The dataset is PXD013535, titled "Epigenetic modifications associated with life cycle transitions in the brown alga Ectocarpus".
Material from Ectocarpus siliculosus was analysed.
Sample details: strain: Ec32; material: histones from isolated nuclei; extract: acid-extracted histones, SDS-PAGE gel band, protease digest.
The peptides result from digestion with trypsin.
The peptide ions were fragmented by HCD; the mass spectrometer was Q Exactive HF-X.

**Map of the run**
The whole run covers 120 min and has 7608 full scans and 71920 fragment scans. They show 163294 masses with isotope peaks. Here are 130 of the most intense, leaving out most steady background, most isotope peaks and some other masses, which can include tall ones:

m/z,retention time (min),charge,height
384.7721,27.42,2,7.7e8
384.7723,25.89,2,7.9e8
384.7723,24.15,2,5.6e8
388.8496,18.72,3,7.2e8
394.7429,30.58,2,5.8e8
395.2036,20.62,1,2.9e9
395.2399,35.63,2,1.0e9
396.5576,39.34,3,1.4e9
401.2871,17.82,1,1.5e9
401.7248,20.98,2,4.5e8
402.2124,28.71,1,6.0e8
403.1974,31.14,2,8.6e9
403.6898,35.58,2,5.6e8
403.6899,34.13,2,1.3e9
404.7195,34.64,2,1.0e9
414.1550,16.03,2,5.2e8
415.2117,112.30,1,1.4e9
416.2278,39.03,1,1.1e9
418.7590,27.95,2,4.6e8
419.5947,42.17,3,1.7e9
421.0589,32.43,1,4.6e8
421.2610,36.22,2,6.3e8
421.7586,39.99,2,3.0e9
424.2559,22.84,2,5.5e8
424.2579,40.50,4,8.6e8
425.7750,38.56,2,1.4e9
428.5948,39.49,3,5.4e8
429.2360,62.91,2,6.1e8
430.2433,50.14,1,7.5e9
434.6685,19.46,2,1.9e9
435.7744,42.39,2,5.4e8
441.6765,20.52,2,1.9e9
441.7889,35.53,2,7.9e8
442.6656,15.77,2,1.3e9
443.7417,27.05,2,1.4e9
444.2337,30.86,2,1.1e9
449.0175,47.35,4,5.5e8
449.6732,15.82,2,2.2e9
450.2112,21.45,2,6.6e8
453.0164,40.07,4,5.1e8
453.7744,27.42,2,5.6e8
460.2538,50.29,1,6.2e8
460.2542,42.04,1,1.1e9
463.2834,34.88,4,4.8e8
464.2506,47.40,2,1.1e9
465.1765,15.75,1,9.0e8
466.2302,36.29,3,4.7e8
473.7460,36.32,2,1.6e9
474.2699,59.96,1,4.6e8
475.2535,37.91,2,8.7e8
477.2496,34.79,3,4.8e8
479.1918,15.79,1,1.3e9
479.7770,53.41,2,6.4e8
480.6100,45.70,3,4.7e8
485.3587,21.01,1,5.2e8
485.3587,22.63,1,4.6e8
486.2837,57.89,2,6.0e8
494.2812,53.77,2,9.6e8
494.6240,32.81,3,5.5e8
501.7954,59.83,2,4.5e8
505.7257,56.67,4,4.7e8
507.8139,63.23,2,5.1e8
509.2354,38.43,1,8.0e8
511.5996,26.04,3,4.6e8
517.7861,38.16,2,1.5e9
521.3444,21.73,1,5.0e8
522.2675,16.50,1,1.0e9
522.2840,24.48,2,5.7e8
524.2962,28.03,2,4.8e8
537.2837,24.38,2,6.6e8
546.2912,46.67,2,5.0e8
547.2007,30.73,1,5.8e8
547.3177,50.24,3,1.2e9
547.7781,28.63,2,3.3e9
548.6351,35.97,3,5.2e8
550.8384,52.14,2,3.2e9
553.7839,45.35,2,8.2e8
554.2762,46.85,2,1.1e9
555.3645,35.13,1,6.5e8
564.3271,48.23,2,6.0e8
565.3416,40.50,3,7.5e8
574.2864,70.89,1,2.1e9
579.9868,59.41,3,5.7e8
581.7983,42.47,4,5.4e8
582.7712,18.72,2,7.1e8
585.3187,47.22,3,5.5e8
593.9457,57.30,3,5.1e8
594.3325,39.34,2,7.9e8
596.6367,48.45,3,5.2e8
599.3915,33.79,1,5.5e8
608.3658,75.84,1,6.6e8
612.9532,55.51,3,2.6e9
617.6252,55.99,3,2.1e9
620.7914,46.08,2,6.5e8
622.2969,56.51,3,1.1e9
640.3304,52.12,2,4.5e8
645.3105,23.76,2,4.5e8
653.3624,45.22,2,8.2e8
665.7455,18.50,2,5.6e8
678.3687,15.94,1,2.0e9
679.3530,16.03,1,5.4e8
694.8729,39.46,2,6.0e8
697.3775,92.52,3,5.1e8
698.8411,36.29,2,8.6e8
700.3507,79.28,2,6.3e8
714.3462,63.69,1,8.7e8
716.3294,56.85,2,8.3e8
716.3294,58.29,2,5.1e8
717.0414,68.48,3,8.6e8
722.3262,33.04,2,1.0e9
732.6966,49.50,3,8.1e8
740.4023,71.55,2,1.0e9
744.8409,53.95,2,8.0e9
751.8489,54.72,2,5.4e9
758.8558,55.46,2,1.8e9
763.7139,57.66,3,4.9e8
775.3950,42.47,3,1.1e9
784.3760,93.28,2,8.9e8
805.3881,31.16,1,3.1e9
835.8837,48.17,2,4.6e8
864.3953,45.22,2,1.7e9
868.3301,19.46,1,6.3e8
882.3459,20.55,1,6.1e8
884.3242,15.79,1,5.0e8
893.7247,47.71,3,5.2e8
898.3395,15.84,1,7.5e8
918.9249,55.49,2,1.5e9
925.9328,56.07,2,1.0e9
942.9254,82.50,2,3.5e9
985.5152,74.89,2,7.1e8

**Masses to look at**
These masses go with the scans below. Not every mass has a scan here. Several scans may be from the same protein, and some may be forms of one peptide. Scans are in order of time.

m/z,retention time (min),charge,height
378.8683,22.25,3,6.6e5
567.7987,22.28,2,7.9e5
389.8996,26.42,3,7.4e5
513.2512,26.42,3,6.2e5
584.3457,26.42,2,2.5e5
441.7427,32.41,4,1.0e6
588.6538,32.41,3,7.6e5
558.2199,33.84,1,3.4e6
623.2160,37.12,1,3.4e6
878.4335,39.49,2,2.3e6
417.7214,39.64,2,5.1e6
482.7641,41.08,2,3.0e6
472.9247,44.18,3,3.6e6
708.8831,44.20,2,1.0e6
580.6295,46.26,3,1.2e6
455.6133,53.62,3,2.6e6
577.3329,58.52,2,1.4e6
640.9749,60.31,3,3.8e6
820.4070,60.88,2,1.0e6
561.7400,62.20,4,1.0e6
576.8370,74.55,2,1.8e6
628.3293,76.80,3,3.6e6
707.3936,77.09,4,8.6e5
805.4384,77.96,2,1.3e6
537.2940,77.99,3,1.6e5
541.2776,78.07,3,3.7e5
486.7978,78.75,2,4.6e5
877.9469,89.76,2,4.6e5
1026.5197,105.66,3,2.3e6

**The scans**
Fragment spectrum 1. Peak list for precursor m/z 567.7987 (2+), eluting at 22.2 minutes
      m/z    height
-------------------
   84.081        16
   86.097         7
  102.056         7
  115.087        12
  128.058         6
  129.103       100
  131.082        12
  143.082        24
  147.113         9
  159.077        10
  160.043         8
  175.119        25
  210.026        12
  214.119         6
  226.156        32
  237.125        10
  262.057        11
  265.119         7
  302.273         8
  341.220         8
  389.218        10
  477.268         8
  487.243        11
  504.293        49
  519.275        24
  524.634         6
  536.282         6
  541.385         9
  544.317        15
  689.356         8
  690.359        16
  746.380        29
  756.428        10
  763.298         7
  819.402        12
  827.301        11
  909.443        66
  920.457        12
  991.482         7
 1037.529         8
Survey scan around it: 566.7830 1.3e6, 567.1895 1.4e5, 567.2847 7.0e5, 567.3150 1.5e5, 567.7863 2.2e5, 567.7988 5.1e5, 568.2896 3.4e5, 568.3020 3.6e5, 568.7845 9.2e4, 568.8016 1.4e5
Ranked matches:
- PKYSDQQLR	0.99
From: Large ribosomal subunit protein uL1c (rpl1, D1J715)
Annotated peaks: 175.119: y1 | 544.317: y4 | 746.380: y6 | 909.443: y7 | 1037.529: y8 | 519.275: y8++ | 226.156: b2 | 389.218: b3 | 84.081: immonium K-NH3 | 86.097: immonium L/I

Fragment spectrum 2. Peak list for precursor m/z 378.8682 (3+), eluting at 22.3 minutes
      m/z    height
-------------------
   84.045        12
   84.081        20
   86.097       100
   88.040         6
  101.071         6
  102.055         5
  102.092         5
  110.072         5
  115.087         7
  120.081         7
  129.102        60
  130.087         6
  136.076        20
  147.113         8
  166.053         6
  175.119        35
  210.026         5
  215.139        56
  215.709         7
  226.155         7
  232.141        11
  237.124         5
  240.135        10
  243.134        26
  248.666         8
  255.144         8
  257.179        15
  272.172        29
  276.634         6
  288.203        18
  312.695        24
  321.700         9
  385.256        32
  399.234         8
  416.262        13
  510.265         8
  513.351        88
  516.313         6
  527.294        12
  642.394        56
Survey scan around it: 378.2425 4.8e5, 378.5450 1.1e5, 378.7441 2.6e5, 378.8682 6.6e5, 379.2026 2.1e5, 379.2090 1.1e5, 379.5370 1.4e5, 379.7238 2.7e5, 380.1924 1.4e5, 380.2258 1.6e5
Ranked matches:
- PKYSDQQLR	0.98
From: Large ribosomal subunit protein uL1c (rpl1, D1J715)
Annotated peaks: 175.119: y1 | 288.203: y2 | 416.262: y3 | 226.155: b2 | 399.234: y3-NH3 | 527.294: y4-NH3 | 510.265: y8-H2O++ | 84.045: immonium Q-NH3 | 84.081: immonium K-NH3 | 86.097: immonium L/I | 88.040: immonium D | 101.071: immonium Q | 136.076: immonium Y

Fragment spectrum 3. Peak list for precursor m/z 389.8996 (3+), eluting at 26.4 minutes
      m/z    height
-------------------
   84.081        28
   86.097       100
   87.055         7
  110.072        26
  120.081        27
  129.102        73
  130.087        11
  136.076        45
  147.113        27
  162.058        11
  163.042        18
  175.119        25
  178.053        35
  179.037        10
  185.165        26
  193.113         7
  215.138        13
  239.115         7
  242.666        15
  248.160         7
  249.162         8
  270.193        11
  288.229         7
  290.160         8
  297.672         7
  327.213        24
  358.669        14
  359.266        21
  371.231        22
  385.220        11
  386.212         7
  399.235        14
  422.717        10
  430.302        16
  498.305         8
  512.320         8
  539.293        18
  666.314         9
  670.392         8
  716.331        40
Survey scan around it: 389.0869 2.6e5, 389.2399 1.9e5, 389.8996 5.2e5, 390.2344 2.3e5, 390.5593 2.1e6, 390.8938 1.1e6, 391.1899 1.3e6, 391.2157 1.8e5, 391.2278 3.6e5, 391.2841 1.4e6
Ranked matches:
- LRELSALHTK	0.99
From: Soluble NSF Attachment Protein (SNAP) Receptor (SNARE) (SNR4, D7G2Z0)
Annotated peaks: 147.113: y1 | 248.160: y2 | 385.220: y3 | 193.113: y3++ | 498.305: y4 | 270.193: b2 | 399.235: b3 | 512.320: b4 | 670.392: b6 | 129.102: y1-H2O | 130.087: y1-NH3 | 84.081: immonium K-NH3 | 86.097: immonium L/I | 110.072: immonium H

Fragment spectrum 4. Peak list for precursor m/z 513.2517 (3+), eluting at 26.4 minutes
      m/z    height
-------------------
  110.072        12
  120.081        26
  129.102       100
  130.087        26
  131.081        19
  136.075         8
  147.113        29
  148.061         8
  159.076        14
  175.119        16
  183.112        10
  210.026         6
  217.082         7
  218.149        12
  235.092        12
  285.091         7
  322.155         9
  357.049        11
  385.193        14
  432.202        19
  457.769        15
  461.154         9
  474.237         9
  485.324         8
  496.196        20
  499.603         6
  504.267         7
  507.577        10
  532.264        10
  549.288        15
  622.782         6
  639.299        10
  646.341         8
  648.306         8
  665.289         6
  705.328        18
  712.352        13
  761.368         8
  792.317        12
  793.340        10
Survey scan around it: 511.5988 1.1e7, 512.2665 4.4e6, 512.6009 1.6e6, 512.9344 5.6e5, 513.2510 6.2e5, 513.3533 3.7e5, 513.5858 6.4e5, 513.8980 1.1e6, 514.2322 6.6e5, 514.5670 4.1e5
Ranked matches:
- KFEDKEDADELAK	0.90
From: ADP,ATP carrier protein (Esi_0067_0033, D7G5Q6)
Annotated peaks: 147.113: y1 | 218.149: y2 | 646.341: y6 | 761.368: y7 | 705.328: y12++ | 129.102: y1-H2O | 130.087: y1-NH3 | 622.782: y11-H2O++ | 507.577: prec-NH3+++ | 120.081: immonium F

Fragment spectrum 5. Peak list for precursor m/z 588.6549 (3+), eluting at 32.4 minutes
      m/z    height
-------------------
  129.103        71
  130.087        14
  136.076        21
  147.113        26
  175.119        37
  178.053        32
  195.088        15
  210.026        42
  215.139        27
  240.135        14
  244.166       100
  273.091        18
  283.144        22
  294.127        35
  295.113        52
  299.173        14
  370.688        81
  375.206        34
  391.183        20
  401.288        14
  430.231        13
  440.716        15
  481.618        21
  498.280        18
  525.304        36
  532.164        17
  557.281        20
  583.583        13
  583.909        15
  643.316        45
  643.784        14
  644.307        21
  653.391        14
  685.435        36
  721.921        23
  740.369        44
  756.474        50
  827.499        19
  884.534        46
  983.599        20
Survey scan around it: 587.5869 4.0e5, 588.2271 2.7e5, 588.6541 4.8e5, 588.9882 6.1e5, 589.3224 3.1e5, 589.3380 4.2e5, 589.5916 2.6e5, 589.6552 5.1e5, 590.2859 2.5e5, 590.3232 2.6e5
Ranked matches:
- C[+57.0215]FHGHK[+14.0157]VQAGNILIR	0.90
From: Large ribosomal subunit protein bL27c (rpl27, D1J768)
Annotated peaks: 175.119: y1 | 401.288: y3 | 685.435: y6 | 756.474: y7 | 884.534: y8 | 983.599: y9 | 391.183: b6++ | 440.716: b7++

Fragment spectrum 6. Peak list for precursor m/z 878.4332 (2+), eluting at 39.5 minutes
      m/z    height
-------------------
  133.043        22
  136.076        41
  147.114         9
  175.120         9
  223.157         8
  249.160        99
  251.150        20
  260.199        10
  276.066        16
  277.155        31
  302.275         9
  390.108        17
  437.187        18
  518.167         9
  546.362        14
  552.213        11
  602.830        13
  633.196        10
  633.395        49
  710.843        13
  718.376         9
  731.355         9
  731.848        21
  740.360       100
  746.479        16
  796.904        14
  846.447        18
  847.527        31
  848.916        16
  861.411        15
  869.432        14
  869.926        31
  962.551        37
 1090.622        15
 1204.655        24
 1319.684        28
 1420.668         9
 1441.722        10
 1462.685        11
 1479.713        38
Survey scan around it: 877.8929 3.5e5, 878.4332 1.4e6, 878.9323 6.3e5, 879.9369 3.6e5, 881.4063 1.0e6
Ranked matches: unknown

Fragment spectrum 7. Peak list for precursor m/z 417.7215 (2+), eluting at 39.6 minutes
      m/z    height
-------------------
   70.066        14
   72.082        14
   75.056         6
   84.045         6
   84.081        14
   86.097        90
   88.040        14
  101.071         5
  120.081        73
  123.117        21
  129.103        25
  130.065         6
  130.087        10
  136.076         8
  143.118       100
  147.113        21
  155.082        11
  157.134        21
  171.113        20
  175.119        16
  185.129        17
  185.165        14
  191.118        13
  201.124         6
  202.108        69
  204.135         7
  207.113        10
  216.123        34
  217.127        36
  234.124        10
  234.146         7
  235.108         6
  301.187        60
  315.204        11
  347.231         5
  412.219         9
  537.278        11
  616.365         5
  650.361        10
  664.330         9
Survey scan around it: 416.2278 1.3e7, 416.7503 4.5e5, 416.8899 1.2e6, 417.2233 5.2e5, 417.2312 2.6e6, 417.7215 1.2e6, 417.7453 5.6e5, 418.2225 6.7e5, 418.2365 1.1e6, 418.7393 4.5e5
Ranked matches:
- GISFEPGK	0.95
From: Large ribosomal subunit protein bL27c (rpl27, D1J768)
Annotated peaks: 147.113: y1 | 204.135: y2 | 301.187: y3 | 664.330: y6 | 171.113: b2 | 129.103: y1-H2O | 130.087: y1-NH3 | 412.219: y4-H2O | 143.118: a2 | 155.082: internal PG | 201.124: internal IS | 207.113: internal SF-CO | 235.108: internal SF | 70.066: immonium P | 84.045: immonium E-H2O | 84.081: immonium K-NH3 | 86.097: immonium L/I | 120.081: immonium F

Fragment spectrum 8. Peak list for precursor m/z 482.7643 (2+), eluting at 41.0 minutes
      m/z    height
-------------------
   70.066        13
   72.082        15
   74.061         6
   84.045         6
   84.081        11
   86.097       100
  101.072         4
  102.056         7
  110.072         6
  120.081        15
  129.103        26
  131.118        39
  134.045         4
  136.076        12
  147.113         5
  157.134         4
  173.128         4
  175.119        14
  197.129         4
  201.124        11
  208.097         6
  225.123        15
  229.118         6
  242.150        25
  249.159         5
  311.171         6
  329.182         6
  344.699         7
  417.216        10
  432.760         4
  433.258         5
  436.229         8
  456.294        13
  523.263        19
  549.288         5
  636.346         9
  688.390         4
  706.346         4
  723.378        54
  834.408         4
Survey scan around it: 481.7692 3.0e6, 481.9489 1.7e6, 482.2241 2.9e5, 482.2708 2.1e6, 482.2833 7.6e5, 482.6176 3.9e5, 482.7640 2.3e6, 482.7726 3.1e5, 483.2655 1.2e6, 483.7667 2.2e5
Ranked matches:
- LQSLSGGFR	0.99
From: Soluble NSF Attachment Protein (SNAP) Receptor (SNARE) (SNR4, D7G2Z0)
Annotated peaks: 175.119: y1 | 436.229: y4 | 523.263: y5 | 636.346: y6 | 723.378: y7 | 242.150: b2 | 329.182: b3 | 706.346: y7-NH3 | 834.408: y8-NH3 | 417.216: y8-H2O++ | 225.123: b2-NH3 | 311.171: b3-H2O | 173.128: internal SL-CO | 201.124: internal SL | 84.045: immonium Q-NH3 | 86.097: immonium L/I | 101.072: immonium Q | 120.081: immonium F

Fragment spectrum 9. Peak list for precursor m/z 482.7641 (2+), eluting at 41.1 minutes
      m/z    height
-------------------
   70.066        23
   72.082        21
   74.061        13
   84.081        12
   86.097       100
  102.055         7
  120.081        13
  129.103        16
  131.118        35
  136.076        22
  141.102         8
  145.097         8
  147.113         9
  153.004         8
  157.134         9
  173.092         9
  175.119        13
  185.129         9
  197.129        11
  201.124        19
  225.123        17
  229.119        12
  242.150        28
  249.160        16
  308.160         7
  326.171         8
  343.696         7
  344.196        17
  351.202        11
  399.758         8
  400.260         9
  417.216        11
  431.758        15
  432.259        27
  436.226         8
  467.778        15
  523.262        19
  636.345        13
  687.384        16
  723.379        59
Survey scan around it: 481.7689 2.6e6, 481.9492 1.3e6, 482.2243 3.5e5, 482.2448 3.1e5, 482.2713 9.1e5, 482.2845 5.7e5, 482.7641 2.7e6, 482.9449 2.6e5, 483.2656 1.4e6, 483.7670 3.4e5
Same precursor as scan 8 and at about the same time. Shared peaks include scan 8's b2, y1, y4, y5, y6 and y7.
Ranked matches:
- LQSLSGGFR	0.99
From: Soluble NSF Attachment Protein (SNAP) Receptor (SNARE) (SNR4, D7G2Z0)
Annotated peaks: 175.119: y1 | 436.226: y4 | 523.262: y5 | 636.345: y6 | 723.379: y7 | 242.150: b2 | 417.216: y8-H2O++ | 225.123: b2-NH3 | 201.124: internal SL | 86.097: immonium L/I | 120.081: immonium F

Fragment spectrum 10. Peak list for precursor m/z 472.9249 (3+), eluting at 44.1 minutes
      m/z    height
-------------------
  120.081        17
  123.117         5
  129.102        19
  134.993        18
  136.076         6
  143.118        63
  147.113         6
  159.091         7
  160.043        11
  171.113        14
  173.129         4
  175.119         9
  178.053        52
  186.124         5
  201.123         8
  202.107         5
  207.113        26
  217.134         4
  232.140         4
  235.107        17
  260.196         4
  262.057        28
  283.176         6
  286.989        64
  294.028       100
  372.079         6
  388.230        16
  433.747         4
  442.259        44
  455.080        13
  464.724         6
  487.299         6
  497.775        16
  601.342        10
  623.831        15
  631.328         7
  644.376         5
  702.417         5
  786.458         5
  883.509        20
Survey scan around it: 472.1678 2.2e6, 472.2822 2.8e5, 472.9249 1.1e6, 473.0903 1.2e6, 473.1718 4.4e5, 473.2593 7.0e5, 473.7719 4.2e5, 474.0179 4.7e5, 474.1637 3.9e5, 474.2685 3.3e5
Compared with scan 7, the neutral mass is about 582.32 Da heavier. Recurring here: scan 7's b2. Moved by the same mass: that scan's y2 to 786.458 (y8 here), y3 to 883.509 (y9 here).
Ranked matches:
- GISFEPGKNVGVGR	0.99
From: Large ribosomal subunit protein bL27c (rpl27, D1J768)
Annotated peaks: 175.119: y1 | 232.140: y2 | 388.230: y4 | 487.299: y5 | 601.342: y6 | 786.458: y8 | 883.509: y9 | 442.259: y9++ | 623.831: y12++ | 171.113: b2 | 433.747: y9-NH3++ | 497.775: y10-H2O++ | 143.118: a2 | 283.176: internal PGK | 120.081: immonium F

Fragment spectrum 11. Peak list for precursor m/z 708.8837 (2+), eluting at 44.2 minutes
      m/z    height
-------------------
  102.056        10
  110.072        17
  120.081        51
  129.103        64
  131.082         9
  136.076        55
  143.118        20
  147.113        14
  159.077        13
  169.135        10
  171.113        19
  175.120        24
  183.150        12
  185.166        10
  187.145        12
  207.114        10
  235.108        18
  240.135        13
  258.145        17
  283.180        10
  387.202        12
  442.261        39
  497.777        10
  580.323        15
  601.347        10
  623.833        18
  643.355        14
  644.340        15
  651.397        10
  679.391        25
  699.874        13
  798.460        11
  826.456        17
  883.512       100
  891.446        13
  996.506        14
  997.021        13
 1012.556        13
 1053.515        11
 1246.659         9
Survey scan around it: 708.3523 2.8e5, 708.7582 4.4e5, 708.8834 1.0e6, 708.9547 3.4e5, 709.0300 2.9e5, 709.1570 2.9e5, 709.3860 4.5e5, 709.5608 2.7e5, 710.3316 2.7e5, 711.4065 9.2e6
The same neutral mass as scan 10, in a different charge state and at about the same time. The peaks in common include that scan's b2, y1, y6, y9, y9++ and y12++.
Ranked matches:
- GISFEPGKNVGVGR	0.90
From: Large ribosomal subunit protein bL27c (rpl27, D1J768)
Annotated peaks: 175.120: y1 | 601.347: y6 | 883.512: y9 | 442.261: y9++ | 1012.556: y10 | 580.323: y11++ | 1246.659: y12 | 623.833: y12++ | 171.113: b2 | 258.145: b3 | 497.777: y10-H2O++ | 240.135: b3-H2O | 387.202: b4-H2O | 143.118: a2 | 699.874: prec-H2O++ | 207.114: internal SF-CO | 235.108: internal SF | 283.180: internal PGK | 102.056: immonium E | 120.081: immonium F

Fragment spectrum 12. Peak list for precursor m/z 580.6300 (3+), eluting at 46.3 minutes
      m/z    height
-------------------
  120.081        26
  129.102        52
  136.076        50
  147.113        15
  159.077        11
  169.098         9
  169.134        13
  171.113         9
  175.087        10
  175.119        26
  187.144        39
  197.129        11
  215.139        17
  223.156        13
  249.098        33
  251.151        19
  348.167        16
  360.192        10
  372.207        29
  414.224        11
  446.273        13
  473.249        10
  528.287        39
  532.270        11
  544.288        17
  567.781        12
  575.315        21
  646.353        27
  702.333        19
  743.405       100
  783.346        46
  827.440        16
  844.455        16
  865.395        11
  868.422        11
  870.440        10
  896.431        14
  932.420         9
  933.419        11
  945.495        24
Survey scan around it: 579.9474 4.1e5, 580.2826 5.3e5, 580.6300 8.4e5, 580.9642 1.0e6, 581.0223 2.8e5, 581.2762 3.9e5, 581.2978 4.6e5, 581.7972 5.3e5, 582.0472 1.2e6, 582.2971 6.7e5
Ranked matches:
- HLMGESAGLTPAEATVR	0.99
From: Soluble NSF Attachment Protein (SNAP) Receptor (SNARE) (SNR4, D7G2Z0)
Annotated peaks: 175.119: y1 | 446.273: y4 | 575.315: y5 | 646.353: y6 | 743.405: y7 | 372.207: y7++ | 844.455: y8 | 251.151: b2 | 783.346: b8 | 896.431: b9 | 223.156: a2 | 870.440: prec++ | 159.077: internal SA | 169.098: internal PA | 171.113: internal GL | 187.144: internal LT-CO | 197.129: internal LT-H2O | 215.139: internal LT

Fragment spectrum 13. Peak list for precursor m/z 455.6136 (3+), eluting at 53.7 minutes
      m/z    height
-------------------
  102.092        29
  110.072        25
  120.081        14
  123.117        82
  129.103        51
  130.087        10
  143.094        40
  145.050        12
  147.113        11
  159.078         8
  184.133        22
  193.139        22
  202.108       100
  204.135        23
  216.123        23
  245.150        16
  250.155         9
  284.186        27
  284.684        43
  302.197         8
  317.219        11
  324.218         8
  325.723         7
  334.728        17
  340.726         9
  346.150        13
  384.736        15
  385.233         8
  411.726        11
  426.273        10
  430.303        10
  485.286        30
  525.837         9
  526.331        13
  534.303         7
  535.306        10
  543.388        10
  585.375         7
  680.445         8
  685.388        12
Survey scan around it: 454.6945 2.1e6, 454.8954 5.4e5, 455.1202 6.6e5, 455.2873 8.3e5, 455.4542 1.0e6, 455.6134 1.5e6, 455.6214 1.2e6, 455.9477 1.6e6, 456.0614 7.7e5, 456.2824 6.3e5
Ranked matches:
- ADKTGIVHLLIGK	0.99
From: Large ribosomal subunit protein uL1c (rpl1, D1J715)
Annotated peaks: 147.113: y1 | 204.135: y2 | 317.219: y3 | 430.303: y4 | 543.388: y5 | 680.445: y6 | 340.726: y6++ | 525.837: y10++ | 685.388: b7 | 411.726: b8++ | 129.103: y1-H2O | 130.087: y1-NH3 | 159.078: a2 | 110.072: immonium H

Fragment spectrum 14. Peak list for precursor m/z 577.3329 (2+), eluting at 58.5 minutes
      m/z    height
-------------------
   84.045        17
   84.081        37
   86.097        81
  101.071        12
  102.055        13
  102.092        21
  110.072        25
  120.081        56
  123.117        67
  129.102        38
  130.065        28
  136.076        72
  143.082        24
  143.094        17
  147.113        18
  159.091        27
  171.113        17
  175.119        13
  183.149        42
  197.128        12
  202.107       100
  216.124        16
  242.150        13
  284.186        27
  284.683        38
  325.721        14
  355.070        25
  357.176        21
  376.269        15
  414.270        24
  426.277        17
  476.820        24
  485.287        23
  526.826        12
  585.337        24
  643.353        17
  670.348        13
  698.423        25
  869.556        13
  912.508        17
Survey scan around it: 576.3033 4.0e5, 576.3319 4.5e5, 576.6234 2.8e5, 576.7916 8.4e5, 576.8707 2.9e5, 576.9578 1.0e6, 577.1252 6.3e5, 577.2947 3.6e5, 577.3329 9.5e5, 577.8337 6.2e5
Ranked matches:
- AAVDVIGNPLGK	0.99
From: ADP,ATP carrier protein (Esi_0067_0033, D7G5Q6)
Annotated peaks: 147.113: y1 | 414.270: y4 | 585.337: y6 | 698.423: y7 | 912.508: y9 | 143.082: b2 | 242.150: b3 | 357.176: b4 | 129.102: y1-H2O | 84.081: immonium K-NH3 | 86.097: immonium L/I

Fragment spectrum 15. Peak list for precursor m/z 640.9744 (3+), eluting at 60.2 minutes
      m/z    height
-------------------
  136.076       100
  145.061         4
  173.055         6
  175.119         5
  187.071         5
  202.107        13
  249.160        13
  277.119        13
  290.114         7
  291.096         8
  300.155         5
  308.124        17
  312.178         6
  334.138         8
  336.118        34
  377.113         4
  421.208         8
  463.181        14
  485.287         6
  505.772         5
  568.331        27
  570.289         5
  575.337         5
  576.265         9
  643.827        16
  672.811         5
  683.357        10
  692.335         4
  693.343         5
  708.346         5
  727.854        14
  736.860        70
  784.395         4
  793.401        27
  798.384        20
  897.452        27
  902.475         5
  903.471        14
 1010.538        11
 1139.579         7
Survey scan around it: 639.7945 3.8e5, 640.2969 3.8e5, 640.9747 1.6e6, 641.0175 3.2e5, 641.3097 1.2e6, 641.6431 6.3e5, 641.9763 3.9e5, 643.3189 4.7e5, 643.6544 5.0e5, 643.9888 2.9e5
Ranked matches: unknown

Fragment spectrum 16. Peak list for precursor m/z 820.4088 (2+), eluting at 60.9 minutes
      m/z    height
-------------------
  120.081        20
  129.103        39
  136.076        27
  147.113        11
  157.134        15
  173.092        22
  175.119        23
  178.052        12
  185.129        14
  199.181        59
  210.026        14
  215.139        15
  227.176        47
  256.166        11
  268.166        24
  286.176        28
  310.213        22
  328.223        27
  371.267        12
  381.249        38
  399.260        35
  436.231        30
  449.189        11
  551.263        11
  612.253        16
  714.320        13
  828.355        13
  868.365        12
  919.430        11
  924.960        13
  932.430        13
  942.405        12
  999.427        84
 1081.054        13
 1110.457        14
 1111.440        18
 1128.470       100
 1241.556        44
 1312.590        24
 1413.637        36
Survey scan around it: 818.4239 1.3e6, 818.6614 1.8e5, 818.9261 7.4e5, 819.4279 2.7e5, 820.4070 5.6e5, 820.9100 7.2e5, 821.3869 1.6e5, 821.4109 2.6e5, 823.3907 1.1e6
Ranked matches:
- ILTAIEGNNYDNFR	0.99
From: 15-cis-phytoene synthase (PSY, D7FT46)
Annotated peaks: 175.119: y1 | 436.231: y3 | 714.320: y5 | 942.405: y7 | 999.427: y8 | 1128.470: y9 | 1241.556: y10 | 1312.590: y11 | 1413.637: y12 | 227.176: b2 | 328.223: b3 | 399.260: b4 | 1110.457: y9-H2O | 1111.440: y9-NH3 | 310.213: b3-H2O | 381.249: b4-H2O | 199.181: a2 | 371.267: a4 | 157.134: internal AI-CO | 173.092: internal TA | 185.129: internal AI | 215.139: internal LT | 268.166: internal LTA-H2O | 286.176: internal LTA | 120.081: immonium F | 136.076: immonium Y

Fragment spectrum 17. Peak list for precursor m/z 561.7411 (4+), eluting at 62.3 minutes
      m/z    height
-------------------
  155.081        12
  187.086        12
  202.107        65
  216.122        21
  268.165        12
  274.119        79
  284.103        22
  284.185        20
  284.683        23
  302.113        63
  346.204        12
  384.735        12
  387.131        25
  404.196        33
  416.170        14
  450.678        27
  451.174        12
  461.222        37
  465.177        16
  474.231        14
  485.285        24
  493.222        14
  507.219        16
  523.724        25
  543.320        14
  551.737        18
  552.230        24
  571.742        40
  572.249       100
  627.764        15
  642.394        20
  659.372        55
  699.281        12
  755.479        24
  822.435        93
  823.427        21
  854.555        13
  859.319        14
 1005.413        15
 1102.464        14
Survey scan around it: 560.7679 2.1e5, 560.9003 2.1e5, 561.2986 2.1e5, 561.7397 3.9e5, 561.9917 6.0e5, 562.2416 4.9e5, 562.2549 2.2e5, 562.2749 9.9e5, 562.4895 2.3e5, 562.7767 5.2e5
Ranked matches: not identified

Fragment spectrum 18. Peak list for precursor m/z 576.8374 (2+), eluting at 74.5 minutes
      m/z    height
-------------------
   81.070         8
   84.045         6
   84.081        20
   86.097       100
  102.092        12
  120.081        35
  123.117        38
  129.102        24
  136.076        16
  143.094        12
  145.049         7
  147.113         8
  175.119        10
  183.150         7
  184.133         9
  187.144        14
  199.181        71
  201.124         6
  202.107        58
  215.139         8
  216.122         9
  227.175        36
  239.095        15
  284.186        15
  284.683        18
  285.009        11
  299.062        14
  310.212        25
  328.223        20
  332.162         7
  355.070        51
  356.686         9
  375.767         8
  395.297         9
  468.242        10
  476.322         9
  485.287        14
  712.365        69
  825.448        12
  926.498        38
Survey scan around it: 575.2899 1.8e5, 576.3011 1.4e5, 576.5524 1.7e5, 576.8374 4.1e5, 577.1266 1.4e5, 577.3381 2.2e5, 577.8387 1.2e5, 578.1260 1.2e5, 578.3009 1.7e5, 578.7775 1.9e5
Ranked matches:
- LLTLPFSYAK	0.99
From: 15-cis-phytoene synthase (PSY, D7FT46)
Annotated peaks: 147.113: y1 | 468.242: y4 | 712.365: y6 | 356.686: y6++ | 825.448: y7 | 926.498: y8 | 227.175: b2 | 328.223: b3 | 129.102: y1-H2O | 201.124: y2-NH3 | 310.212: b3-H2O | 199.181: a2 | 187.144: internal LT-CO | 215.139: internal LT | 332.162: internal PFS | 84.081: immonium K-NH3 | 86.097: immonium L/I | 120.081: immonium F | 136.076: immonium Y

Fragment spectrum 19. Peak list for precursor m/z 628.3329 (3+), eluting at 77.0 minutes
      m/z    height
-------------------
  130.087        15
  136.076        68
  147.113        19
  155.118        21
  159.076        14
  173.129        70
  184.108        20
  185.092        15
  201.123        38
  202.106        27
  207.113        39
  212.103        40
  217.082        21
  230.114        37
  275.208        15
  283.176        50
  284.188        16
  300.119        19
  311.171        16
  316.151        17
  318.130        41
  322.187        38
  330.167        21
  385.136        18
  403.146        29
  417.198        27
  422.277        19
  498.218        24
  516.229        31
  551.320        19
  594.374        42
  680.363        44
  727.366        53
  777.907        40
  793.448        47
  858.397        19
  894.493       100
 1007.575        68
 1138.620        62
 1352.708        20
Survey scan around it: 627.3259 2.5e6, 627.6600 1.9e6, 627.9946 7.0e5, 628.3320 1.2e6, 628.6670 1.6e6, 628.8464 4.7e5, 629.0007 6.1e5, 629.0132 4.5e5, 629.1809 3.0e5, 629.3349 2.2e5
Ranked matches:
- AGTVTTDVMLTLEEFKK	0.99
From: Large ribosomal subunit protein uL1c (rpl1, D1J715)
Annotated peaks: 147.113: y1 | 275.208: y2 | 422.277: y3 | 551.320: y4 | 680.363: y5 | 793.448: y6 | 894.493: y7 | 1007.575: y8 | 1138.620: y9 | 1352.708: y11 | 777.907: y13++ | 230.114: b3 | 130.087: y1-NH3 | 212.103: b3-H2O | 311.171: b4-H2O | 727.366: b8-H2O | 858.397: b9-H2O | 159.076: internal GT | 173.129: internal TV-CO | 201.123: internal TV | 217.082: internal TD | 300.119: internal TTD-H2O | 316.151: internal TDV | 318.130: internal TTD | 417.198: internal VTTD

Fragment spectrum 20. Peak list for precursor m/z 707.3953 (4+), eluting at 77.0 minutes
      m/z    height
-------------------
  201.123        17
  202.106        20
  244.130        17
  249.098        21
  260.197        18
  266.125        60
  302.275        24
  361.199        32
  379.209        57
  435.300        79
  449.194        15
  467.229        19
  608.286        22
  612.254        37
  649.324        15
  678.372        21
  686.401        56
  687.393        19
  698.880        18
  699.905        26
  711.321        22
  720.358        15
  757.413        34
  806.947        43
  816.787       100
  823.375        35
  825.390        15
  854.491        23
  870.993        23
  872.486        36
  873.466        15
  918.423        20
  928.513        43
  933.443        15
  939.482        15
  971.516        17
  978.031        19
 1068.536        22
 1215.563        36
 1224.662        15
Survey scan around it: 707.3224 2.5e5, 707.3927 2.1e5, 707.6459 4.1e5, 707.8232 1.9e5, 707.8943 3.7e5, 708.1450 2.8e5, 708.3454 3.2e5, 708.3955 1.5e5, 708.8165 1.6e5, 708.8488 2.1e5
Ranked matches:
- HQLPPLWVDKVDGVEEDVRLIQLK	0.90
From: Soluble NSF Attachment Protein (SNAP) Receptor (SNARE) (SNR4, D7G2Z0)
Annotated peaks: 260.197: y2 | 435.300: y7++ | 699.905: y12++ | 757.413: y13++ | 806.947: y14++ | 870.993: y15++ | 928.513: y16++ | 978.031: y17++ | 1224.662: y21++ | 816.787: y21+++ | 854.491: y22+++ | 266.125: b2 | 379.209: b3 | 686.401: b6 | 872.486: b7 | 249.098: b2-NH3 | 361.199: b3-H2O | 244.130: internal DK

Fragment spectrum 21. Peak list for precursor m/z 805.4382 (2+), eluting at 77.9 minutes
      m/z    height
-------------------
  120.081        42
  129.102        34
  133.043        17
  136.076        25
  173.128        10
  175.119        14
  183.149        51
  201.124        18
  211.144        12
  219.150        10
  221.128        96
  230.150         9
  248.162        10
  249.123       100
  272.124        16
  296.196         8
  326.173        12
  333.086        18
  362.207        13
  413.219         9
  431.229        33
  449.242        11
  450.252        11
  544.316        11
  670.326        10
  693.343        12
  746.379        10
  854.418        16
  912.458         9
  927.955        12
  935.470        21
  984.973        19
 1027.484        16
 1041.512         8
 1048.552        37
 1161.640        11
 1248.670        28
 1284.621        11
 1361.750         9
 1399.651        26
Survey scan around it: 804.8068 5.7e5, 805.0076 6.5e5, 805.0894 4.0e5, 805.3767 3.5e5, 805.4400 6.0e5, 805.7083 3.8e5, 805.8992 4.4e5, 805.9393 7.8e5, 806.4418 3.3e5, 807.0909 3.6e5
Ranked matches:
- TFISIIELNETTKT	0.99
From: Large ribosomal subunit protein bL27c (rpl27, D1J768)
Annotated peaks: 248.162: y2 | 450.252: y4 | 693.343: y6 | 935.470: y8 | 1048.552: y9 | 1161.640: y10 | 1248.670: y11 | 1361.750: y12 | 249.123: b2 | 362.207: b3 | 449.242: b4 | 230.150: y2-H2O | 431.229: b4-H2O | 544.316: b5-H2O | 221.128: a2 | 173.128: internal IS-CO | 201.124: internal IS | 120.081: immonium F

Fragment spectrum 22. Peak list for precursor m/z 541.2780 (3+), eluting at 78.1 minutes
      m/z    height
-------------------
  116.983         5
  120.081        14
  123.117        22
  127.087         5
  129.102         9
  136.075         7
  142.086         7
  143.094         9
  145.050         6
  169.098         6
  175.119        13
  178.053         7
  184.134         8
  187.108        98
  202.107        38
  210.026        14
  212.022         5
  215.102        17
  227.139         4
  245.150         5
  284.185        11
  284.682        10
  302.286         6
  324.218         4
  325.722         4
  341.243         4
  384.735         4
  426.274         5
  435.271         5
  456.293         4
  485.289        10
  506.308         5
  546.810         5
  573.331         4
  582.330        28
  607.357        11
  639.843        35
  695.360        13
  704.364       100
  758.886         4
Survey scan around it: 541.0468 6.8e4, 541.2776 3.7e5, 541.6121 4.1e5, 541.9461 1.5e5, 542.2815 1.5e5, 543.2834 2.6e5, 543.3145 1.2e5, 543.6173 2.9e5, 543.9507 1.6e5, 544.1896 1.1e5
Ranked matches:
- DVEDATREVTALFR	0.99
From: Soluble NSF Attachment Protein (SNAP) Receptor (SNARE) (SNR4, D7G2Z0)
Annotated peaks: 175.119: y1 | 435.271: y3 | 506.308: y4 | 607.357: y5 | 546.810: y9++ | 582.330: y10++ | 639.843: y11++ | 704.364: y12++ | 215.102: b2 | 695.360: y12-H2O++ | 187.108: a2 | 120.081: immonium F

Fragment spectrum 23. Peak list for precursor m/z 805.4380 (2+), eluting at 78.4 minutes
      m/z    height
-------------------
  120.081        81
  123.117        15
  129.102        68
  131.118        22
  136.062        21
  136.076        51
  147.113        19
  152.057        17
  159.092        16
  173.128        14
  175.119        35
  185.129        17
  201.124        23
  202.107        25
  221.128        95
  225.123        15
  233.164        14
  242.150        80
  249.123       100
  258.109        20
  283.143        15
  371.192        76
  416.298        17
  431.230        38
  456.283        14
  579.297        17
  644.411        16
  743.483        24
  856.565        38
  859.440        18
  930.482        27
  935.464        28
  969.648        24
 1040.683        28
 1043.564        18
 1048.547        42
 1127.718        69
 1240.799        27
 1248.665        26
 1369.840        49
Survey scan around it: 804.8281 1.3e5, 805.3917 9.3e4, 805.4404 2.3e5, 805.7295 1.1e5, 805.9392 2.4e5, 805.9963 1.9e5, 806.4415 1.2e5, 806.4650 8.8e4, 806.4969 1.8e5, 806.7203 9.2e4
The same precursor as scan 21. Recurring here: scan 21's b2, y8, y9 and y11.
Ranked matches:
- TFISIIELNETTKT	0.90
From: Large ribosomal subunit protein bL27c (rpl27, D1J768)
Annotated peaks: 579.297: y5 | 935.464: y8 | 1048.547: y9 | 1248.665: y11 | 249.123: b2 | 431.230: b4-H2O | 221.128: a2 | 120.081: immonium F

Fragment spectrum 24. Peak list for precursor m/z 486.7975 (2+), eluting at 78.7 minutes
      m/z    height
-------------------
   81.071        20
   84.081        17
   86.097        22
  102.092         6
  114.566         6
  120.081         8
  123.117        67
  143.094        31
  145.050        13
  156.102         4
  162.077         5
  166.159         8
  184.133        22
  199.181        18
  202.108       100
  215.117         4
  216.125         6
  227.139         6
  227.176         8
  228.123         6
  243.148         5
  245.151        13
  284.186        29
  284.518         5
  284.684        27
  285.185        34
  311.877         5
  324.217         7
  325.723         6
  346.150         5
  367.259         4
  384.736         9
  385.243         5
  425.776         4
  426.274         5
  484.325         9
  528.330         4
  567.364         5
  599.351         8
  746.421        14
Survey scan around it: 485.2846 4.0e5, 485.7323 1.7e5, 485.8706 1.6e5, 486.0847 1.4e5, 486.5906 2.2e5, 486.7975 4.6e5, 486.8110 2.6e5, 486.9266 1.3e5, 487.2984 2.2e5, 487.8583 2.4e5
Ranked matches:
- LLFDVLPR	0.90
From: Ribosomal protein L5 (rpl5, E6ZER4)
Annotated peaks: 484.325: y4 | 599.351: y5 | 746.421: y6 | 227.176: b2 | 199.181: a2 | 86.097: immonium L/I | 120.081: immonium F

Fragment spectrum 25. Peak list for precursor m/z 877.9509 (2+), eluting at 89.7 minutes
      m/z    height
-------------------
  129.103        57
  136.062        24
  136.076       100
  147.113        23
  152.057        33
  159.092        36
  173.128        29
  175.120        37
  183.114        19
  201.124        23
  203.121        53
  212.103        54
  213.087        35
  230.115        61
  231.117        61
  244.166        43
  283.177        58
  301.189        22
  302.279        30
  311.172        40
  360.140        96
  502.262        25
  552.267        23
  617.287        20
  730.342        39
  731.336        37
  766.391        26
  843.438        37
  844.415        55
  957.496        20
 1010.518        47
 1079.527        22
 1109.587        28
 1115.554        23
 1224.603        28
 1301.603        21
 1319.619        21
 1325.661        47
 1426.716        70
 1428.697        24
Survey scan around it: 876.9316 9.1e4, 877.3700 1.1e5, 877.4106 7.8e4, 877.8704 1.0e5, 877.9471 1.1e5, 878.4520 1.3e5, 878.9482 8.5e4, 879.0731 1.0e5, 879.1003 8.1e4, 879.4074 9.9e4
Relative to scan 19, the neutral mass is about 128.09 Da lighter. Shared peaks include scan 19's b3 and y1. Moved by the same mass: scan 19's y5 to 552.267 (y4 here), y7 to 766.391 (y6 here), y9 to 1010.518 (y8 here), y11 to 1224.603 (y10 here).
Ranked matches:
- AGTVTTDVMLTLEEFK	0.99
From: Large ribosomal subunit protein uL1c (rpl1, D1J715)
Annotated peaks: 147.113: y1 | 552.267: y4 | 766.391: y6 | 1010.518: y8 | 1109.587: y9 | 1224.603: y10 | 1325.661: y11 | 1426.716: y12 | 230.115: b3 | 129.103: y1-H2O | 212.103: b3-H2O | 311.172: b4-H2O

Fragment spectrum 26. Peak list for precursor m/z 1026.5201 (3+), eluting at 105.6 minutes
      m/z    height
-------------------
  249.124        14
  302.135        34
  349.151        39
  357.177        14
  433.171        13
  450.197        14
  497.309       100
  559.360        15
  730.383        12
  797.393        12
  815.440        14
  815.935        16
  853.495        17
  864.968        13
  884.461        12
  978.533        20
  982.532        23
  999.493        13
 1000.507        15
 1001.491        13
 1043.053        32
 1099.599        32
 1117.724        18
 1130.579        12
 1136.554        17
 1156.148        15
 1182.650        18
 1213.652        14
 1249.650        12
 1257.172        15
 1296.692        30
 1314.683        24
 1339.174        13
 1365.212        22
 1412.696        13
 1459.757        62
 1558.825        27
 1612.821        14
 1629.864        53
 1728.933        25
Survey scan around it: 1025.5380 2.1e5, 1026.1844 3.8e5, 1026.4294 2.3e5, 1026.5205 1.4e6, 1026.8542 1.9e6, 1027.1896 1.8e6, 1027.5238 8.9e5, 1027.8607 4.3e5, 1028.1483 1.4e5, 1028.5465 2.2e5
Ranked matches:
- SNFTDSDLLENLVAVYNSIENNKPPGVK	0.99
From: Large ribosomal subunit protein uL1c (rpl1, D1J715)
Annotated peaks: 497.309: y5 | 853.495: y8 | 982.532: y9 | 1182.650: y11 | 1296.692: y12 | 1459.757: y13 | 730.383: y13++ | 1558.825: y14 | 1629.864: y15 | 815.440: y15++ | 1728.933: y16 | 864.968: y16++ | 978.533: y18++ | 1043.053: y19++ | 1099.599: y20++ | 1156.148: y21++ | 1213.652: y22++ | 1257.172: y23++ | 1314.683: y24++ | 1365.212: y25++ | 349.151: b3 | 450.197: b4 | 433.171: b4-NH3 | 249.124: internal FT | 357.177: internal LEN | 815.935: y15++ 13C

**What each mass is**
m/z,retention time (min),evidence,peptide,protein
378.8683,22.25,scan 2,PKYSDQQLR,rpl1
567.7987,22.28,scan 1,PKYSDQQLR,rpl1
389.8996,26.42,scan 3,LRELSALHTK,SNR4
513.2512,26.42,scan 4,KFEDKEDADELAK,"ADP,ATP carrier protein (D7G5Q6)"
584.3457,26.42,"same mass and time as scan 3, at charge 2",LRELSALHTK,SNR4
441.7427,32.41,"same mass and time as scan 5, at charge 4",C[+57.0215]FHGHK[+14.0157]VQAGNILIR,rpl27
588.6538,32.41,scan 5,C[+57.0215]FHGHK[+14.0157]VQAGNILIR,rpl27
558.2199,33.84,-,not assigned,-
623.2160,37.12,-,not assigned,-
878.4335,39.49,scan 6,not assigned,-
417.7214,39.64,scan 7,GISFEPGK,rpl27
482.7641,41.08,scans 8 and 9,LQSLSGGFR,SNR4
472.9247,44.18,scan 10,GISFEPGKNVGVGR,rpl27
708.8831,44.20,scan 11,GISFEPGKNVGVGR,rpl27
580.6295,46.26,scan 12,HLMGESAGLTPAEATVR,SNR4
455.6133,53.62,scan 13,ADKTGIVHLLIGK,rpl1
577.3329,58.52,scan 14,AAVDVIGNPLGK,"ADP,ATP carrier protein (D7G5Q6)"
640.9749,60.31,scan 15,not assigned,-
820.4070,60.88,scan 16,ILTAIEGNNYDNFR,PSY
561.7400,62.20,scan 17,not assigned,-
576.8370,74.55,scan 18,LLTLPFSYAK,PSY
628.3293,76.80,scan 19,AGTVTTDVMLTLEEFKK,rpl1
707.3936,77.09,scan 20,HQLPPLWVDKVDGVEEDVRLIQLK,SNR4
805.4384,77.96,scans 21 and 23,TFISIIELNETTKT,rpl27
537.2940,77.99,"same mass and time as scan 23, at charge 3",TFISIIELNETTKT,rpl27
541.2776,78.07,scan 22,DVEDATREVTALFR,SNR4
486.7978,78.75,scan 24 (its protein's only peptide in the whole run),LLFDVLPR,rpl5 (rests on one peptide)
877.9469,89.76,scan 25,AGTVTTDVMLTLEEFK,rpl1
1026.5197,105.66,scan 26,SNFTDSDLLENLVAVYNSIENNKPPGVK,rpl1

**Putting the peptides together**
- Scans 1, 2, 13, 19, 25 and 26: 5 peptides of Large ribosomal subunit protein uL1c (rpl1, D1J715). These scans cover residues 51-59, 141-157 and 164-204 of its 230 residues.
- Scans 3, 8, 9, 12, 20 and 22: 5 peptides of Soluble NSF Attachment Protein (SNAP) Receptor (SNARE) (SNR4, D7G2Z0). These scans cover residues 54-87, 103-116, 124-140 and 151-159 of its 307 residues.
- Scans 4 and 14: 2 peptides of ADP,ATP carrier protein (Esi_0067_0033, D7G5Q6). These scans cover residues 558-569 and 617-629 of its 643 residues.
- Scans 5, 7, 10, 11, 21 and 23: 4 peptides of Large ribosomal subunit protein bL27c (rpl27, D1J768). These scans cover residues 25-39, 42-55 and 76-89 of its 119 residues.
- Scans 16 and 18: 2 peptides of 15-cis-phytoene synthase (PSY, D7FT46). These scans cover residues 446-459 and 470-479 of its 519 residues.